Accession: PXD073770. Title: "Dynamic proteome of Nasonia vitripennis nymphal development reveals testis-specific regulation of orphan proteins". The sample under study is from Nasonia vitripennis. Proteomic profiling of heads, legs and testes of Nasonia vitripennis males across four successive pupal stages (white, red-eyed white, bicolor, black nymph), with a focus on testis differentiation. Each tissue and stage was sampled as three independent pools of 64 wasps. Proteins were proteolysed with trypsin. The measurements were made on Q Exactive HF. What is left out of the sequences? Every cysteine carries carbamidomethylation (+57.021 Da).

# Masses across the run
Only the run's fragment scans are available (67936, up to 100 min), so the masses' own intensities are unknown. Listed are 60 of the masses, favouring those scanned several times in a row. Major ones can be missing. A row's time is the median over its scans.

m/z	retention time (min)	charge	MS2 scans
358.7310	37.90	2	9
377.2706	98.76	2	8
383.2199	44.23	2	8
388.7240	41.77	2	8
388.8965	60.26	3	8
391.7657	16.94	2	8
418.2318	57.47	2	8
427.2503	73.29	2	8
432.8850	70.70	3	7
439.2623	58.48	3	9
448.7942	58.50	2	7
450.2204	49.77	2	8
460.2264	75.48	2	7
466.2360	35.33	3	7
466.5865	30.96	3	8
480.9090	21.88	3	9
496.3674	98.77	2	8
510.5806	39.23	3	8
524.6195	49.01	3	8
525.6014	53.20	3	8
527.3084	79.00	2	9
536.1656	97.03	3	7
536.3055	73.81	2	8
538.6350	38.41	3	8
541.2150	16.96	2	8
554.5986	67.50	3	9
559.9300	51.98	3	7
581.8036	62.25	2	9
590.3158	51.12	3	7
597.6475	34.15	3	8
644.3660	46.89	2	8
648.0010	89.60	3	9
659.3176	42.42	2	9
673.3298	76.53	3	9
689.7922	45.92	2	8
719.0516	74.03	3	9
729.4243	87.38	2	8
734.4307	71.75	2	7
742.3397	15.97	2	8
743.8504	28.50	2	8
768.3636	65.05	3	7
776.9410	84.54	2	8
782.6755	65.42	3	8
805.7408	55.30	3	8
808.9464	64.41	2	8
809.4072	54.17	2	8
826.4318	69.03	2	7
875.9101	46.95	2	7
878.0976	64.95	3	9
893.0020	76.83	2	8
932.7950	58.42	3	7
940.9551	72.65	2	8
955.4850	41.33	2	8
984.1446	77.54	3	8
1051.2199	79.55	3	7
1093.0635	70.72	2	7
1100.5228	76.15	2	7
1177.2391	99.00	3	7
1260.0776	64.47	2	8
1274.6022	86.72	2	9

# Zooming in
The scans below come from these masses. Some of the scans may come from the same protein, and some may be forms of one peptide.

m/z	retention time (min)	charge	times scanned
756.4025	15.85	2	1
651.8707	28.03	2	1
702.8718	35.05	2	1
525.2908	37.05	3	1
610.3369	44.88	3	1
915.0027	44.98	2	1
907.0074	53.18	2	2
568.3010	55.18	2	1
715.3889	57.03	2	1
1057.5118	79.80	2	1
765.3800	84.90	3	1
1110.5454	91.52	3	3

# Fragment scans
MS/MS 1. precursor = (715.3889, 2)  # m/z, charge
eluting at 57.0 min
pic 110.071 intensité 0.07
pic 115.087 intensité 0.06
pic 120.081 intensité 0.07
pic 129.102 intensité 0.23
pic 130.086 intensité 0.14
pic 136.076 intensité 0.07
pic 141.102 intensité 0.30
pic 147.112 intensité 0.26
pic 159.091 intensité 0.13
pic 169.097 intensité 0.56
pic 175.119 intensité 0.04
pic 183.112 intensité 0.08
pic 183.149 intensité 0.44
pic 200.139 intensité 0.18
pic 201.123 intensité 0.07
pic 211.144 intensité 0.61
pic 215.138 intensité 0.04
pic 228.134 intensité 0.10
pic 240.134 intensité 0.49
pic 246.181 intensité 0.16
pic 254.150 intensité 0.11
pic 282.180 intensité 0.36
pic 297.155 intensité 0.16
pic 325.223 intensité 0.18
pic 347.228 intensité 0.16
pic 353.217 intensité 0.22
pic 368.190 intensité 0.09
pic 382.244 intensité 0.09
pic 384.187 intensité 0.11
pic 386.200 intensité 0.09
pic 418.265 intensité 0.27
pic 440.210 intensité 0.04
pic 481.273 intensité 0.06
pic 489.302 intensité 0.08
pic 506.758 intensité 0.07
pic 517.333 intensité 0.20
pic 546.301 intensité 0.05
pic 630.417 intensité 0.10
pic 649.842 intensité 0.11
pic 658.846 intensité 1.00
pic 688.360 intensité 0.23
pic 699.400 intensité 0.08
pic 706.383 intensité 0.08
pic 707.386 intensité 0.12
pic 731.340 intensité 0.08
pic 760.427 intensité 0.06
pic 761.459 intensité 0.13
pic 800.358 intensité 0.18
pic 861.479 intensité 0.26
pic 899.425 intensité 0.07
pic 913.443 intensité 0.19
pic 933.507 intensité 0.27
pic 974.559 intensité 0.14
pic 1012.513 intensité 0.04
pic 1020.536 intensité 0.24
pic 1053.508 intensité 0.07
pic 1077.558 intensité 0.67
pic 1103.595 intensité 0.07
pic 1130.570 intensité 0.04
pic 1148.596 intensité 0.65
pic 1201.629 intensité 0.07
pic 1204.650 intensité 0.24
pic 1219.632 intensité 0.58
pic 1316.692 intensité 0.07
Leading candidate: LPAAGSGDMIVATVK (prob. 99%)
Annotation:
129.10: y1-H2O
130.09: y1-NH3
141.10: PA-CO internal
147.11: y1
169.10: PA internal
183.11: TV-H2O internal
183.15: a2
201.12: TV internal
211.14: b2
240.13: PAA internal
246.18: y2
282.18: b3
297.16: PAAG internal
325.22: a4
347.23: y3
353.22: b4
384.19: PAAGS internal
418.27: y4
517.33: y5
630.42: y6
649.84: y14-H2O²⁺
658.85: y14²⁺
706.38: parent-H2O²⁺
761.46: y7
800.36: b9
913.44: b10
933.51: y9
1012.51: b11
1020.54: y10
1077.56: y11
1148.60: y12
1201.63: y13-H2O
1219.63: y13
1316.69: y14

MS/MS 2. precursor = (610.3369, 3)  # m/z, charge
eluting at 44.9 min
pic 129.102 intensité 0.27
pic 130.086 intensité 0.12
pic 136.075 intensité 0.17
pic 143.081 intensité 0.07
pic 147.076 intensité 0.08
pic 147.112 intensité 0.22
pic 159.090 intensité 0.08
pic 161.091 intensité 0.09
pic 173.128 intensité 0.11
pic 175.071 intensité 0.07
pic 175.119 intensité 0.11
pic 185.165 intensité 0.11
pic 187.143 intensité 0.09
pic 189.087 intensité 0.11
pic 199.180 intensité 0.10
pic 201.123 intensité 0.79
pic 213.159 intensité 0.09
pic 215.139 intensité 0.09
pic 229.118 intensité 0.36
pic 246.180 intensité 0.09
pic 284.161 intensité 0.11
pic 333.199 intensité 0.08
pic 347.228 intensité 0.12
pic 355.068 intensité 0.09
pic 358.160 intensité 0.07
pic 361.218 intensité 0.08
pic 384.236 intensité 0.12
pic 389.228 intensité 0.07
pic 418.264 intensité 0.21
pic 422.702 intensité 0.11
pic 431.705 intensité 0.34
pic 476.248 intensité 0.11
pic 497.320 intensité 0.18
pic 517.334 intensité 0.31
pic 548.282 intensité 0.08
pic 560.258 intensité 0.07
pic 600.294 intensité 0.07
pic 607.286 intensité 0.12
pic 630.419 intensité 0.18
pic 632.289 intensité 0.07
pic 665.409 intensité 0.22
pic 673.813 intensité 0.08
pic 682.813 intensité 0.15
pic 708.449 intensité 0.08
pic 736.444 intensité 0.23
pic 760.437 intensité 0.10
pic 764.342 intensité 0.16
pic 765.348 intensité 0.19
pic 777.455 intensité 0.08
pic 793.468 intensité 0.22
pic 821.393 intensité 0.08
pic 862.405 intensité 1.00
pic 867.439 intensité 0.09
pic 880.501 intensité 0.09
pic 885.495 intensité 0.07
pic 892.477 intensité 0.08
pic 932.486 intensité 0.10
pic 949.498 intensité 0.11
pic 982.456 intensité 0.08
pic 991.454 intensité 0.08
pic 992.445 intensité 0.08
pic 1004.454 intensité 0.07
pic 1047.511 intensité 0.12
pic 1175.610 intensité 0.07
Compared with scan 1, this peptide measures about 399.23 Da heavier. Shared peaks include that scan's y1, y2, y3, y4, y5 and y6.
Leading candidate: LNRLPAAGSGDM[Oxidation]IVATVK (prob. 99%)
Annotation:
129.10: y1-H2O
130.09: y1-NH3
147.11: y1
201.12: y4-NH3²⁺
246.18: y2
347.23: y3
384.24: b3
389.23: y7²⁺
418.26: y4
497.32: b4
517.33: y5
600.29: b12²⁺
630.42: y6
665.41: b6
708.45: a7
736.44: b7
777.46: y7
793.47: b8
880.50: b9
892.48: y8
932.49: y9-NH3
949.50: y9

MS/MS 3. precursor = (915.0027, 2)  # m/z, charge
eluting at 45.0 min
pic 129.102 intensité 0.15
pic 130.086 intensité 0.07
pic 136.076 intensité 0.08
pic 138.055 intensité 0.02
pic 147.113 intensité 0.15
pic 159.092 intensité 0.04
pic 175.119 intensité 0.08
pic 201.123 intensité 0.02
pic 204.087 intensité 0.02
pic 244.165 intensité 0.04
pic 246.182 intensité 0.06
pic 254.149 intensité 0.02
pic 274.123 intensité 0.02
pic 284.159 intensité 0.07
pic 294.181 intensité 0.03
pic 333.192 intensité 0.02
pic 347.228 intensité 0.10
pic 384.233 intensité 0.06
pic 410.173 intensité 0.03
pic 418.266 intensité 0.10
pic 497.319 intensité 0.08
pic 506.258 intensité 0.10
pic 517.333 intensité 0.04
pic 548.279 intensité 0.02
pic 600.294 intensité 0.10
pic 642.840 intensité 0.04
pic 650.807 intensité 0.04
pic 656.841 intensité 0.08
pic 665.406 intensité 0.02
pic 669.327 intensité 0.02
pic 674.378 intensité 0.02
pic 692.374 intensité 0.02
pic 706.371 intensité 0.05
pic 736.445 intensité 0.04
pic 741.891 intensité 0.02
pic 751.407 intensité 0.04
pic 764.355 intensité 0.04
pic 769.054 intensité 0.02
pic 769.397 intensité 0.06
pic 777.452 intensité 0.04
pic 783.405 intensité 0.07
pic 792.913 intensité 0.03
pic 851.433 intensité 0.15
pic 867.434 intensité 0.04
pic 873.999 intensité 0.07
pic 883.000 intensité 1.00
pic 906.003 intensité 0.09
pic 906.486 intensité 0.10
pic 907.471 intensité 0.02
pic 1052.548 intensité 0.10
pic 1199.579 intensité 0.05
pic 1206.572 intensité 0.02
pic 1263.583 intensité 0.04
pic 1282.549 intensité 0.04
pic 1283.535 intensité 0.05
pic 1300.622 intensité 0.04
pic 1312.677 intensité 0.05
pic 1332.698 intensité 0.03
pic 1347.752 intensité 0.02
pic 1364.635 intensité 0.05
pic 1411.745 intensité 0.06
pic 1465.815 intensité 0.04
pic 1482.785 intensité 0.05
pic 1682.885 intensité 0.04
Same neutral mass as scan 2, in a different charge state and at about the same time. Recurring here: scan 2's b7, b12²⁺, y1, y2, y3, y4, y5 and y7.
Leading candidate: LNRLPAAGSGDM[Oxidation]IVATVK (prob. 99%)
Annotation:
129.10: y1-H2O
130.09: y1-NH3
147.11: y1
246.18: y2
347.23: y3
384.23: b3
418.27: y4
497.32: b4
517.33: y5
600.29: b12²⁺
656.84: b13²⁺
665.41: b6
706.37: b14²⁺
736.45: b7
741.89: b15²⁺
777.45: y7
783.41: b16-H2O²⁺
792.91: y16-NH3²⁺
883.00: parent-CH4SO²⁺
906.00: parent-H2O²⁺
906.49: parent-NH3²⁺
1052.55: b11
1199.58: b12
1312.68: b13
1332.70: y14
1411.75: b14
1482.79: b15
1682.89: b17

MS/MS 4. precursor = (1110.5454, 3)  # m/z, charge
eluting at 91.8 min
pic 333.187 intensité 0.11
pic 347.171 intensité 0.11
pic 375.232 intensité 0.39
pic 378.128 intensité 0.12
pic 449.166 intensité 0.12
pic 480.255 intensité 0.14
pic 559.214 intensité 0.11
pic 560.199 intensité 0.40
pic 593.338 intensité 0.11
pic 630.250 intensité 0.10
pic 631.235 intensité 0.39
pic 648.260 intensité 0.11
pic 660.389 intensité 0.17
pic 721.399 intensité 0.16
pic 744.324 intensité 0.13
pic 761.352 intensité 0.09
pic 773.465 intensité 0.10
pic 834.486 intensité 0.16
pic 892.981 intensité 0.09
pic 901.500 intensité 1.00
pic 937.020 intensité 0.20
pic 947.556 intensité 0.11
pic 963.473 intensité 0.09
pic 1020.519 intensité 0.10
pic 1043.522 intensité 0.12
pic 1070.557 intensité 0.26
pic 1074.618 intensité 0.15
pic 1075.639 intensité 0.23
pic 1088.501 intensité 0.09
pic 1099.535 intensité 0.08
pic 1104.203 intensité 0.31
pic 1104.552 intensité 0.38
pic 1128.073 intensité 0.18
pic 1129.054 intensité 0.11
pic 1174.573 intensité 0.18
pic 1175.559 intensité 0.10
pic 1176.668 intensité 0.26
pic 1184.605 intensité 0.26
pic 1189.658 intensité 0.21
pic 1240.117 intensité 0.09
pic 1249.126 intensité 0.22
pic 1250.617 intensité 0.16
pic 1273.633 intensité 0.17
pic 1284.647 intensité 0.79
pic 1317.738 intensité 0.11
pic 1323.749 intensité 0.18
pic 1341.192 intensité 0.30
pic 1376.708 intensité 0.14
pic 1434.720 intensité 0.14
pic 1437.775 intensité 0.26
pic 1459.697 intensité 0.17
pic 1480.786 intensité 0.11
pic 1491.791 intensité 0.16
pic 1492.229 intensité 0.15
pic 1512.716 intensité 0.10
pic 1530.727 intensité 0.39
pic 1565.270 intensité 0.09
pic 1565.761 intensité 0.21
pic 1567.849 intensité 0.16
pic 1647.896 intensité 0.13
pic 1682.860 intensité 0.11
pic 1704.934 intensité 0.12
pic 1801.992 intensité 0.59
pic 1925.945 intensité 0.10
Leading candidate: unidentified
Part of the spectrum fits: LVTDKELDEMVGEAPGPINFTQLLQLFASR/3 at m/z 1111.25, with y3 333.19, y4 480.26, y5 593.34, y6 721.40, y7 834.49, b9 1043.52, b10 1174.57, y10 1176.67, b11 1273.63, y11 1323.75, b13 1459.70, b14 1530.73, y15 1704.93, y16 1801.99

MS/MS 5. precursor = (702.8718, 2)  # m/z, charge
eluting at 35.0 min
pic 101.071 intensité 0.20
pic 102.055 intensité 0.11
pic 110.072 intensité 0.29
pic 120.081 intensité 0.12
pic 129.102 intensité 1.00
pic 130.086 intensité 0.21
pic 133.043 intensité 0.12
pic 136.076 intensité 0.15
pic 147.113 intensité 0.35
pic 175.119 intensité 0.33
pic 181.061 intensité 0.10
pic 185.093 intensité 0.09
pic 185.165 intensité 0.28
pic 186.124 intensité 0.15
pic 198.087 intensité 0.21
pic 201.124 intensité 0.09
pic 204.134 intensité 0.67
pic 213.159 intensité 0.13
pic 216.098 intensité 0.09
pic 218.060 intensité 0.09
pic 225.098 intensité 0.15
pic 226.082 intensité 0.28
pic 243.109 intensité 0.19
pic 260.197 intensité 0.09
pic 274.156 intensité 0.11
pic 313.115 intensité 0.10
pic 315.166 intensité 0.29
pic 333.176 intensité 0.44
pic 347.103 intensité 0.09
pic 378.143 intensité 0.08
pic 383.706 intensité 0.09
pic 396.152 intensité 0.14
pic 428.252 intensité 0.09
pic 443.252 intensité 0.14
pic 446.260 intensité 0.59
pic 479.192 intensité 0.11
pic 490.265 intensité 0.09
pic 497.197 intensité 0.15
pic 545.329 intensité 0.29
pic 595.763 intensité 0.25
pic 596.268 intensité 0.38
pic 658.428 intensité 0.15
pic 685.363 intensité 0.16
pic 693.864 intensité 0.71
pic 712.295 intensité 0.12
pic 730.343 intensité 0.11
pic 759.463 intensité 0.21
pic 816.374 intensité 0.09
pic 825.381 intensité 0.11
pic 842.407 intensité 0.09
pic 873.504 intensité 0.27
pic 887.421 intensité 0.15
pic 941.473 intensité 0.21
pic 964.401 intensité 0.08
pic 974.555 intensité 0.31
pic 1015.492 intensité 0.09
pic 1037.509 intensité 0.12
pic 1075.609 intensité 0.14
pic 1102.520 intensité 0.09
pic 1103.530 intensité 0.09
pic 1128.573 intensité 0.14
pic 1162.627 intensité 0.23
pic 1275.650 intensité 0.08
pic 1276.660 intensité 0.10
Leading candidate: QNSTTNTLVIEGK (prob. 99%)
Annotation:
101.07: a1
102.06: E immonium
129.10: y1-H2O
130.09: y1-NH3
147.11: y1
185.17: LV-CO internal
186.12: y2-H2O
198.09: TN-H2O internal
204.13: y2
213.16: LV internal
216.10: TN internal
225.10: b2-H2O
226.08: b2-NH3
243.11: b2
313.12: b3-NH3
315.17: y3-H2O
333.18: y3
428.25: y4-H2O
446.26: y4
545.33: y5
693.86: parent-H2O²⁺
759.46: y7
842.41: b8-H2O
873.50: y8
941.47: b9-H2O
974.56: y9
1075.61: y10
1162.63: y11
1276.66: y12

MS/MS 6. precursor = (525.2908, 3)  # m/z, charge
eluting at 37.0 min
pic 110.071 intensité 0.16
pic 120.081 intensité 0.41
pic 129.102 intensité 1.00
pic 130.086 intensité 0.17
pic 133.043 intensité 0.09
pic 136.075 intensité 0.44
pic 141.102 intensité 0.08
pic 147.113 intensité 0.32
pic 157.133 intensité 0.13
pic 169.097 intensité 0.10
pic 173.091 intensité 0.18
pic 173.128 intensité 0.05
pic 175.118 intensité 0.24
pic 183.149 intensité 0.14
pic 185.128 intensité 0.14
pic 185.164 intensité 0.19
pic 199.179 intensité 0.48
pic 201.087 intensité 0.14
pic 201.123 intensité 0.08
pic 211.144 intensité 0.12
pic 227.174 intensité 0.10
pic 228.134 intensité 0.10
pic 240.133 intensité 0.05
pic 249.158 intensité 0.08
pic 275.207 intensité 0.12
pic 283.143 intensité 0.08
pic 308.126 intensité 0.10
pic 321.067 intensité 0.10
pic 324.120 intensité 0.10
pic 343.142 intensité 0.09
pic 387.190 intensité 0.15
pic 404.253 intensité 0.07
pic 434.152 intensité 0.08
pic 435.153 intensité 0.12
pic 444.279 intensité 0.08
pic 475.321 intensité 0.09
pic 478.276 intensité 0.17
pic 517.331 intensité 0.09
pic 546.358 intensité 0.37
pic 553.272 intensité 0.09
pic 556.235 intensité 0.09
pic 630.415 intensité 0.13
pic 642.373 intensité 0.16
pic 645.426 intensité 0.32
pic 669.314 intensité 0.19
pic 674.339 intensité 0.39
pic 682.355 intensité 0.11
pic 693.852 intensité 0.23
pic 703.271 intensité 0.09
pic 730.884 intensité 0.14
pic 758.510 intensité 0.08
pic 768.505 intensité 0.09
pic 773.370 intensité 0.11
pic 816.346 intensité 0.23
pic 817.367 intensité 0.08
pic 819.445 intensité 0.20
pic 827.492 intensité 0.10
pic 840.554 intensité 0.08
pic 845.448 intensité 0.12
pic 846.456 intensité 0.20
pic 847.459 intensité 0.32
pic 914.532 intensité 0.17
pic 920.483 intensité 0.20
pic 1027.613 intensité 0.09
Against scan 1, this peptide measures about 144.09 Da heavier. Recurring here: scan 1's b2 and y1. Moved by the same mass, divided by the ion's charge: scan 1's y14²⁺ to 730.88 (y15²⁺ here).
Leading candidate: LPAAGSGDM[Oxidation]IVATVKK (prob. 99%)
Annotation:
129.10: y1-H2O
130.09: y1-NH3
147.11: y1
183.15: a2
211.14: b2
240.13: PAA internal
275.21: y2
444.28: y8-H2O²⁺
475.32: y4
546.36: y5
645.43: y6
669.31: b8
682.36: y14²⁺
730.88: y15²⁺
758.51: y7
816.35: b9

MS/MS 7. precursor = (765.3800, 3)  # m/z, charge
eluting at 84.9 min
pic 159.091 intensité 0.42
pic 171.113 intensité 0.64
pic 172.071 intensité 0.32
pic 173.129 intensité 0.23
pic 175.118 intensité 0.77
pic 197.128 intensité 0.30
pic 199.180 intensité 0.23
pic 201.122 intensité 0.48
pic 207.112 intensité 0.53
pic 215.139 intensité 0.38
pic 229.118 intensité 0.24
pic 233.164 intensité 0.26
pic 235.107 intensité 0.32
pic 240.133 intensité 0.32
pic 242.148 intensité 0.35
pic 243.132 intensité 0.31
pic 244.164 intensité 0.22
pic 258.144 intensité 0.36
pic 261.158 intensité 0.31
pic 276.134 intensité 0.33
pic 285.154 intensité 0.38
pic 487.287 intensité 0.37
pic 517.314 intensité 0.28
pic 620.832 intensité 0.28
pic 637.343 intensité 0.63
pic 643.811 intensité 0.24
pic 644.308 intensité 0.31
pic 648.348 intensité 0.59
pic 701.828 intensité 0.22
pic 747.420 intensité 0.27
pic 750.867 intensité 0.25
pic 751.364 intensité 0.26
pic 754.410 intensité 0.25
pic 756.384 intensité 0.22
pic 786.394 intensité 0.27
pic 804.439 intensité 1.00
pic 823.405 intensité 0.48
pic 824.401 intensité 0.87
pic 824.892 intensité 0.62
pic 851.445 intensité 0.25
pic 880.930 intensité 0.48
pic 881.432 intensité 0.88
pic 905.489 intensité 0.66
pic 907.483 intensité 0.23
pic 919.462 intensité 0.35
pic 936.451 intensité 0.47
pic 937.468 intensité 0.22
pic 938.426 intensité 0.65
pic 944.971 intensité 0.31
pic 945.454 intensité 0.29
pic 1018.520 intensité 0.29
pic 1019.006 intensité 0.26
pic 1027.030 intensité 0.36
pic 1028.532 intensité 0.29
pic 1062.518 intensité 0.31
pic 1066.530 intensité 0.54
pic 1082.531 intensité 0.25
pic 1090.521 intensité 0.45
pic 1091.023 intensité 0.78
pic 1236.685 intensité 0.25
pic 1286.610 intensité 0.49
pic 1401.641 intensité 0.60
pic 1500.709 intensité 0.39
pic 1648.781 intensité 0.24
Leading candidate: IGSFQLFVDGYKDADYWLR with an M+1 precursor (prob. 65%); or IGSFQ[Deamidated]LFVDGYKDADYWLR (prob. 25%)
Either deamidation, or the instrument picked a heavier isotope.
Annotation for the first candidate:
159.09: W immonium
171.11: b2
175.12: y1
240.13: b3-H2O
258.14: b3
637.34: y4
643.81: y10²⁺
644.31: y10²⁺ 13C
750.87: y12²⁺
751.36: y12²⁺ 13C
823.41: y6
824.40: y13²⁺
880.93: y14²⁺
881.43: y14²⁺ 13C
936.45: y15-NH3²⁺
938.43: y7
944.97: y15²⁺
1066.53: y8
1090.52: y18²⁺
1091.02: y18²⁺ 13C
1286.61: y10
1401.64: y11
1500.71: y12

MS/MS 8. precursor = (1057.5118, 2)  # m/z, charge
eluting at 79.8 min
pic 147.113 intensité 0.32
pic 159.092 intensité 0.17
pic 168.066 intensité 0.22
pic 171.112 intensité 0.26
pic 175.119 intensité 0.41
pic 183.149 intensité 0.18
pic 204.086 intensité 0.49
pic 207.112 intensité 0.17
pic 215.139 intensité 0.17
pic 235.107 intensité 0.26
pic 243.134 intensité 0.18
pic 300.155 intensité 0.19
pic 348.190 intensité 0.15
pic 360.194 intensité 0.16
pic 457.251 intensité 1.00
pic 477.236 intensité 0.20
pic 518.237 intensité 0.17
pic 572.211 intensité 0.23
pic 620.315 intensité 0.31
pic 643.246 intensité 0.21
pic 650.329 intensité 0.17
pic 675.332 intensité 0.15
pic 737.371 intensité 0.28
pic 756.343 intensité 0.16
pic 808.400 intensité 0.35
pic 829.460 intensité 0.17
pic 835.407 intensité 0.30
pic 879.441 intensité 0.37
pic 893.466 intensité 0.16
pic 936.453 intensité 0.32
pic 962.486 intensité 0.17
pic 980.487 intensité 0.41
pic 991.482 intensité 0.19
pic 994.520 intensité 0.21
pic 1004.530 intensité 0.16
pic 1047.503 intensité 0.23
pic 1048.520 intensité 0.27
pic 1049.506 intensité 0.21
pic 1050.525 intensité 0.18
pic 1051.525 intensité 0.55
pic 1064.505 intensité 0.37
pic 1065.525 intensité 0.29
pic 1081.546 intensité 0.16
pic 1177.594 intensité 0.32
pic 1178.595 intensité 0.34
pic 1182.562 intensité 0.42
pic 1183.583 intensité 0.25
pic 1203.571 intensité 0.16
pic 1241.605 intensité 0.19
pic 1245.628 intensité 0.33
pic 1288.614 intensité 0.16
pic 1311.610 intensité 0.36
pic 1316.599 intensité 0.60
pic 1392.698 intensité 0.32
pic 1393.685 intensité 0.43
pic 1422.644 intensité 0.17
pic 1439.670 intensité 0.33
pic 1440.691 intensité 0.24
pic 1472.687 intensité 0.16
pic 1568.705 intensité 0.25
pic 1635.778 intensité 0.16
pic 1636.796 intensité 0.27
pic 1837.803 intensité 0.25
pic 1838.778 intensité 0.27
Leading candidate: SFLEGWSQLQTSQYPGAGR with an M+2 precursor (prob. 98%)
Annotation:
159.09: W immonium
175.12: y1
207.11: a2
235.11: b2
300.16: LEG internal
348.19: b3
360.19: y4
457.25: y5
477.24: b4
620.32: y6
835.41: y8
936.45: y9
1047.50: parent-H2O²⁺
1048.52: b9
1064.51: y10
1177.59: y11
1178.60: y11 13C
1288.61: y12-NH3
1392.70: y13
1635.78: y15

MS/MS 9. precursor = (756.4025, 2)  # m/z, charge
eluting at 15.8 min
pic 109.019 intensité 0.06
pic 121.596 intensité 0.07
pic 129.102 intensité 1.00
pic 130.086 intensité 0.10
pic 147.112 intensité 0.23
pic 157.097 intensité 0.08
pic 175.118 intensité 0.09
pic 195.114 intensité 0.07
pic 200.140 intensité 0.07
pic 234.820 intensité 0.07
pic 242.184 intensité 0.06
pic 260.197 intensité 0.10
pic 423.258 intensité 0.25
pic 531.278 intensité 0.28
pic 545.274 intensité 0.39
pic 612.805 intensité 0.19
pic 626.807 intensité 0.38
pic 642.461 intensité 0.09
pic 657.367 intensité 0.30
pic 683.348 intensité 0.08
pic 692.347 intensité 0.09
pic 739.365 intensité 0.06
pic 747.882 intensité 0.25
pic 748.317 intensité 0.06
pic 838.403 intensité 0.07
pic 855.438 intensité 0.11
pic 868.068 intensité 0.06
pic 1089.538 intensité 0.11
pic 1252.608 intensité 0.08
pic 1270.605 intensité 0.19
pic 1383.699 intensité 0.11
Leading candidate: KLEQQNNPHYLK (prob. 99%)
Annotation:
129.10: y1-H2O
130.09: y1-NH3
147.11: y1
242.18: b2
260.20: y2
423.26: y3
545.27: b9²⁺
626.81: b10²⁺
657.37: y5
683.35: b11²⁺
692.35: y11²⁺
747.88: parent-NH3²⁺
838.40: b7-NH3
855.44: b7
1089.54: b9
1252.61: b10
1270.61: y10
1383.70: y11

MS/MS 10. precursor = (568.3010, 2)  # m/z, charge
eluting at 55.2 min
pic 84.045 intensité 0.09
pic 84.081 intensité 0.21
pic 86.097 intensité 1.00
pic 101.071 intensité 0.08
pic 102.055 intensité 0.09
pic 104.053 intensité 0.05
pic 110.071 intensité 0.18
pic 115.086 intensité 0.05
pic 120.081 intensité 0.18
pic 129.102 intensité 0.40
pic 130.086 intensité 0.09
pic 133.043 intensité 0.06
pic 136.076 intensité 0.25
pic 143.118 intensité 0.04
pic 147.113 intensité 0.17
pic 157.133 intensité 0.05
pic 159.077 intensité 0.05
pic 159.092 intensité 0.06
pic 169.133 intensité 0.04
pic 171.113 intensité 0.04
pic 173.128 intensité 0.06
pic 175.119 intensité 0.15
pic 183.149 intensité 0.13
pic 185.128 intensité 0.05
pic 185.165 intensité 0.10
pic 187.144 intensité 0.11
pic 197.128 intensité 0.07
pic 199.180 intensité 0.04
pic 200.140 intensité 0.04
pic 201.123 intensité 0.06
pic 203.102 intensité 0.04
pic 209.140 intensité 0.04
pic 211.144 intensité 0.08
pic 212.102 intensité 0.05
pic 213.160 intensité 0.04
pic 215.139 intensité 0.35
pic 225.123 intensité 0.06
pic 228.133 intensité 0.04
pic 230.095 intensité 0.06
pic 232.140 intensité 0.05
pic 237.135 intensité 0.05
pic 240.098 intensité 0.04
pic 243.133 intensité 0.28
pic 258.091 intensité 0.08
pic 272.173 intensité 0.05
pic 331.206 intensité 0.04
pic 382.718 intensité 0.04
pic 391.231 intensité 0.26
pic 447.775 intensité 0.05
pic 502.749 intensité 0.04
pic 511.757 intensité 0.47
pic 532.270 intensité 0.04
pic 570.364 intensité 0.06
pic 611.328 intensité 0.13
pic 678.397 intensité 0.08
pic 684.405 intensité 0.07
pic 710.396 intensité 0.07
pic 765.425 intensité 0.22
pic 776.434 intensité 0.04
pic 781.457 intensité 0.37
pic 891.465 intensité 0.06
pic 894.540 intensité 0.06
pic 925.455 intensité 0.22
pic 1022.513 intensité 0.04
Leading candidate: LPCSSFIVGR (prob. 99%)
Annotation:
86.10: L/I immonium
120.08: F immonium
133.04: C(cam) immonium
175.12: y1
183.15: a2
211.14: b2
232.14: y2
331.21: y3
502.75: y9-H2O²⁺
511.76: y9²⁺
678.40: y6
765.43: y7
925.46: y8
1022.51: y9
Apparently also in the isolation window: EILPNGPIGVK/2 at m/z 568.84, with y1 147.11, b2 243.13, y6 570.36, y7 684.41, y8 781.46, y9 894.54

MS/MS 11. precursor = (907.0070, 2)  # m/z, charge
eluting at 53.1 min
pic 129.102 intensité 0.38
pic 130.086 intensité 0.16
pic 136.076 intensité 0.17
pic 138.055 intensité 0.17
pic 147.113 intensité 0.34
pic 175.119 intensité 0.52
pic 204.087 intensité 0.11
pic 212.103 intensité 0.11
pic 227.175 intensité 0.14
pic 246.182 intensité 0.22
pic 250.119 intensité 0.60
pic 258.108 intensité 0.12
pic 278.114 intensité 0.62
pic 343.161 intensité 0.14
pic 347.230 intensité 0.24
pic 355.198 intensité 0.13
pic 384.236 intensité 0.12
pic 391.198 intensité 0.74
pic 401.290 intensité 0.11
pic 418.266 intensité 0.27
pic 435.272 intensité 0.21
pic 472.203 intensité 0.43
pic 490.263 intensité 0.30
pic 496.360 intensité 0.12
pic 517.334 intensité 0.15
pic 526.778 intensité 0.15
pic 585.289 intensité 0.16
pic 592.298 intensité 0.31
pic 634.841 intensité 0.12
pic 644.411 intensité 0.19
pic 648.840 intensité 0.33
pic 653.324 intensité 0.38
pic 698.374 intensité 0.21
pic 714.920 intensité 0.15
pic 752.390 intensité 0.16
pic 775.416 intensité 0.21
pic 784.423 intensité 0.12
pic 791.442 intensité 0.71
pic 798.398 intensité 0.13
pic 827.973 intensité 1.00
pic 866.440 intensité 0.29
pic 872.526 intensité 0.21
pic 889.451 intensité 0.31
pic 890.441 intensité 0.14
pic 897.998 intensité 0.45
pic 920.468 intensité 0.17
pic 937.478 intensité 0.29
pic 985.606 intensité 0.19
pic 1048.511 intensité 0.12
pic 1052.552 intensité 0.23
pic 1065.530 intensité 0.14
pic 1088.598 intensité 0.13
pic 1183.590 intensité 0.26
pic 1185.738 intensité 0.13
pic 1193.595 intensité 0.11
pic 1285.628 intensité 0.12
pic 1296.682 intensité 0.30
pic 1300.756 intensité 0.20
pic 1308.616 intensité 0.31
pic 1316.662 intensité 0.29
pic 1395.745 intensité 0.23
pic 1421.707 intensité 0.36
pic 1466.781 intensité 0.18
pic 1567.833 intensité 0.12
Against scan 2, the neutral mass is about 15.99 Da lighter. The peaks in common include that scan's b3, y1, y2, y3, y4 and y5. Moved by the same mass, divided by the ion's charge: that scan's b12²⁺ to 592.30.
Leading candidate: LNRLPAAGSGDMIVATVK (prob. 99%)
Annotation:
129.10: y1-H2O
130.09: y1-NH3
147.11: y1
246.18: y2
347.23: y3
384.24: b3
418.27: y4
517.33: y5
526.78: b11²⁺
592.30: b12²⁺
648.84: b13²⁺
698.37: b14²⁺
775.42: b16-H2O²⁺
784.42: b16²⁺
898.00: parent-H2O²⁺
1052.55: b11
1183.59: b12
1296.68: b13
1395.75: b14
1466.78: b15
1567.83: b16
Apparently also in the isolation window: NYILDQQANVYGSAQK/2 at m/z 906.45, with b2 278.11, b3 391.20, y5 490.26, y6 653.32, y7 752.39, y8 866.44, y9 937.48, y10 1065.53, y11 1193.60, y12 1308.62, y13 1421.71

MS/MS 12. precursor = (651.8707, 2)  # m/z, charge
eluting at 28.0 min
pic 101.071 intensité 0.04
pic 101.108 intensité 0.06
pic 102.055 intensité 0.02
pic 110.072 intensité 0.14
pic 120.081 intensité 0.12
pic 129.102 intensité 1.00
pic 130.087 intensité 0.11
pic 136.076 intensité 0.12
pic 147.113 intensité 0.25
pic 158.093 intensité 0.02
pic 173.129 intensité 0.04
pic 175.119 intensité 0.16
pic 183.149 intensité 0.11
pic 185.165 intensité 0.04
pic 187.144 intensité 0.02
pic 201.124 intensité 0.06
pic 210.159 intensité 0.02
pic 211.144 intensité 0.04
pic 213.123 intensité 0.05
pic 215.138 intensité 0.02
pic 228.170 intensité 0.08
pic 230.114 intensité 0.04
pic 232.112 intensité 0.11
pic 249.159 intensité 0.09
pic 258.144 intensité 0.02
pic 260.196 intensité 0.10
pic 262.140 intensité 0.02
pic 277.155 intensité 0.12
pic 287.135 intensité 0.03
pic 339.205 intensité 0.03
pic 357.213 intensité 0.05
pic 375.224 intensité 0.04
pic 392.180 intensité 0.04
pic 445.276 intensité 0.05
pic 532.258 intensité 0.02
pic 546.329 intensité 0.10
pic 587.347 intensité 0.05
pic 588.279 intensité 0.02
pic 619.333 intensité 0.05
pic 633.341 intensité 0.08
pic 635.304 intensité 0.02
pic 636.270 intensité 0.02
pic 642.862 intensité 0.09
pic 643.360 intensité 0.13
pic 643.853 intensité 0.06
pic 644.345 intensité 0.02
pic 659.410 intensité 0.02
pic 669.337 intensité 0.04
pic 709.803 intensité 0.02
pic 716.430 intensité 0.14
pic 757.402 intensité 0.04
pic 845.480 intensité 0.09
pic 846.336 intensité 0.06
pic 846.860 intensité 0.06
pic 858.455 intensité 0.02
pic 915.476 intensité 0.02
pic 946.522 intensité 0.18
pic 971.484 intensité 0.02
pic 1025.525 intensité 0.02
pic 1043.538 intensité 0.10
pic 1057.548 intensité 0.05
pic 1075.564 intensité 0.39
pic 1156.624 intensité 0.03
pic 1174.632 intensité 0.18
Leading candidate: KVETEGLTGQIK (prob. 90%)
Annotation:
101.07: Q immonium
101.11: a1
102.06: E immonium
129.10: y1-H2O
130.09: y1-NH3
147.11: y1
187.14: LT-CO internal
210.16: b2-H2O
211.14: b2-NH3
215.14: LT internal
228.17: b2
260.20: y2
287.14: TGQ internal
339.21: b3-H2O
357.21: b3
445.28: y4
546.33: y5
642.86: parent-H2O²⁺
643.36: parent-NH3²⁺
659.41: y6
716.43: y7
757.40: b7
845.48: y8
858.46: b8
915.48: b9
946.52: y9
1025.53: b10-H2O
1043.54: b10
1057.55: y10-H2O
1075.56: y10
1156.62: b11
1174.63: y11

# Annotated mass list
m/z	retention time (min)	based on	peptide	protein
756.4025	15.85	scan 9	KLEQQNNPHYLK	AP-3 complex subunit delta (A0A7M7HCJ8)
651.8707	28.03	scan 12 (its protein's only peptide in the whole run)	KVETEGLTGQIK	Uncharacterized protein (A0A7M7G299) (rests on one peptide)
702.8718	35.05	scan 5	QNSTTNTLVIEGK	AP-3 complex subunit delta (A0A7M7HCJ8)
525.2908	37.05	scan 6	LPAAGSGDM[Oxidation]IVATVKK	Large ribosomal subunit protein uL14 (A0A7M7LJI9)
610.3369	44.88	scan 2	LNRLPAAGSGDM[Oxidation]IVATVK	Large ribosomal subunit protein uL14 (A0A7M7LJI9)
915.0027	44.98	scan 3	LNRLPAAGSGDM[Oxidation]IVATVK	Large ribosomal subunit protein uL14 (A0A7M7LJI9)
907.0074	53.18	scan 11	LNRLPAAGSGDMIVATVK	Large ribosomal subunit protein uL14 (A0A7M7LJI9)
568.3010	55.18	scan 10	LPCSSFIVGR	AP-3 complex subunit delta (A0A7M7HCJ8)
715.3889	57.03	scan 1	LPAAGSGDMIVATVK	Large ribosomal subunit protein uL14 (A0A7M7LJI9)
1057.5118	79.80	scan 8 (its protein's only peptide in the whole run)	SFLEGWSQLQTSQYPGAGR with an M+2 precursor	Uncharacterized protein (A0A7M7G299) (rests on one peptide)
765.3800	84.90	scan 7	IGSFQLFVDGYKDADYWLR with an M+1 precursor (uncertain)	Phosphatidylinositol 4-kinase type 2 (A0A7M7QK33)
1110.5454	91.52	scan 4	not assigned	-

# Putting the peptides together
- Scans 1, 2, 3, 6 and 11: 3 peptides of Large ribosomal subunit protein uL14 (100118197, A0A7M7LJI9). These scans cover residues 49-67 of its 140 residues.
- Scans 5, 9 and 10: 3 peptides of AP-3 complex subunit delta (A0A7M7HCJ8). These scans cover residues 670-681, 1089-1098 and 1169-1181 of its 1200 residues.
- Scans 8 and 12: 2 peptides of Uncharacterized protein (A0A7M7G299). These scans cover residues 356-374 and 449-460 of its 1019 residues.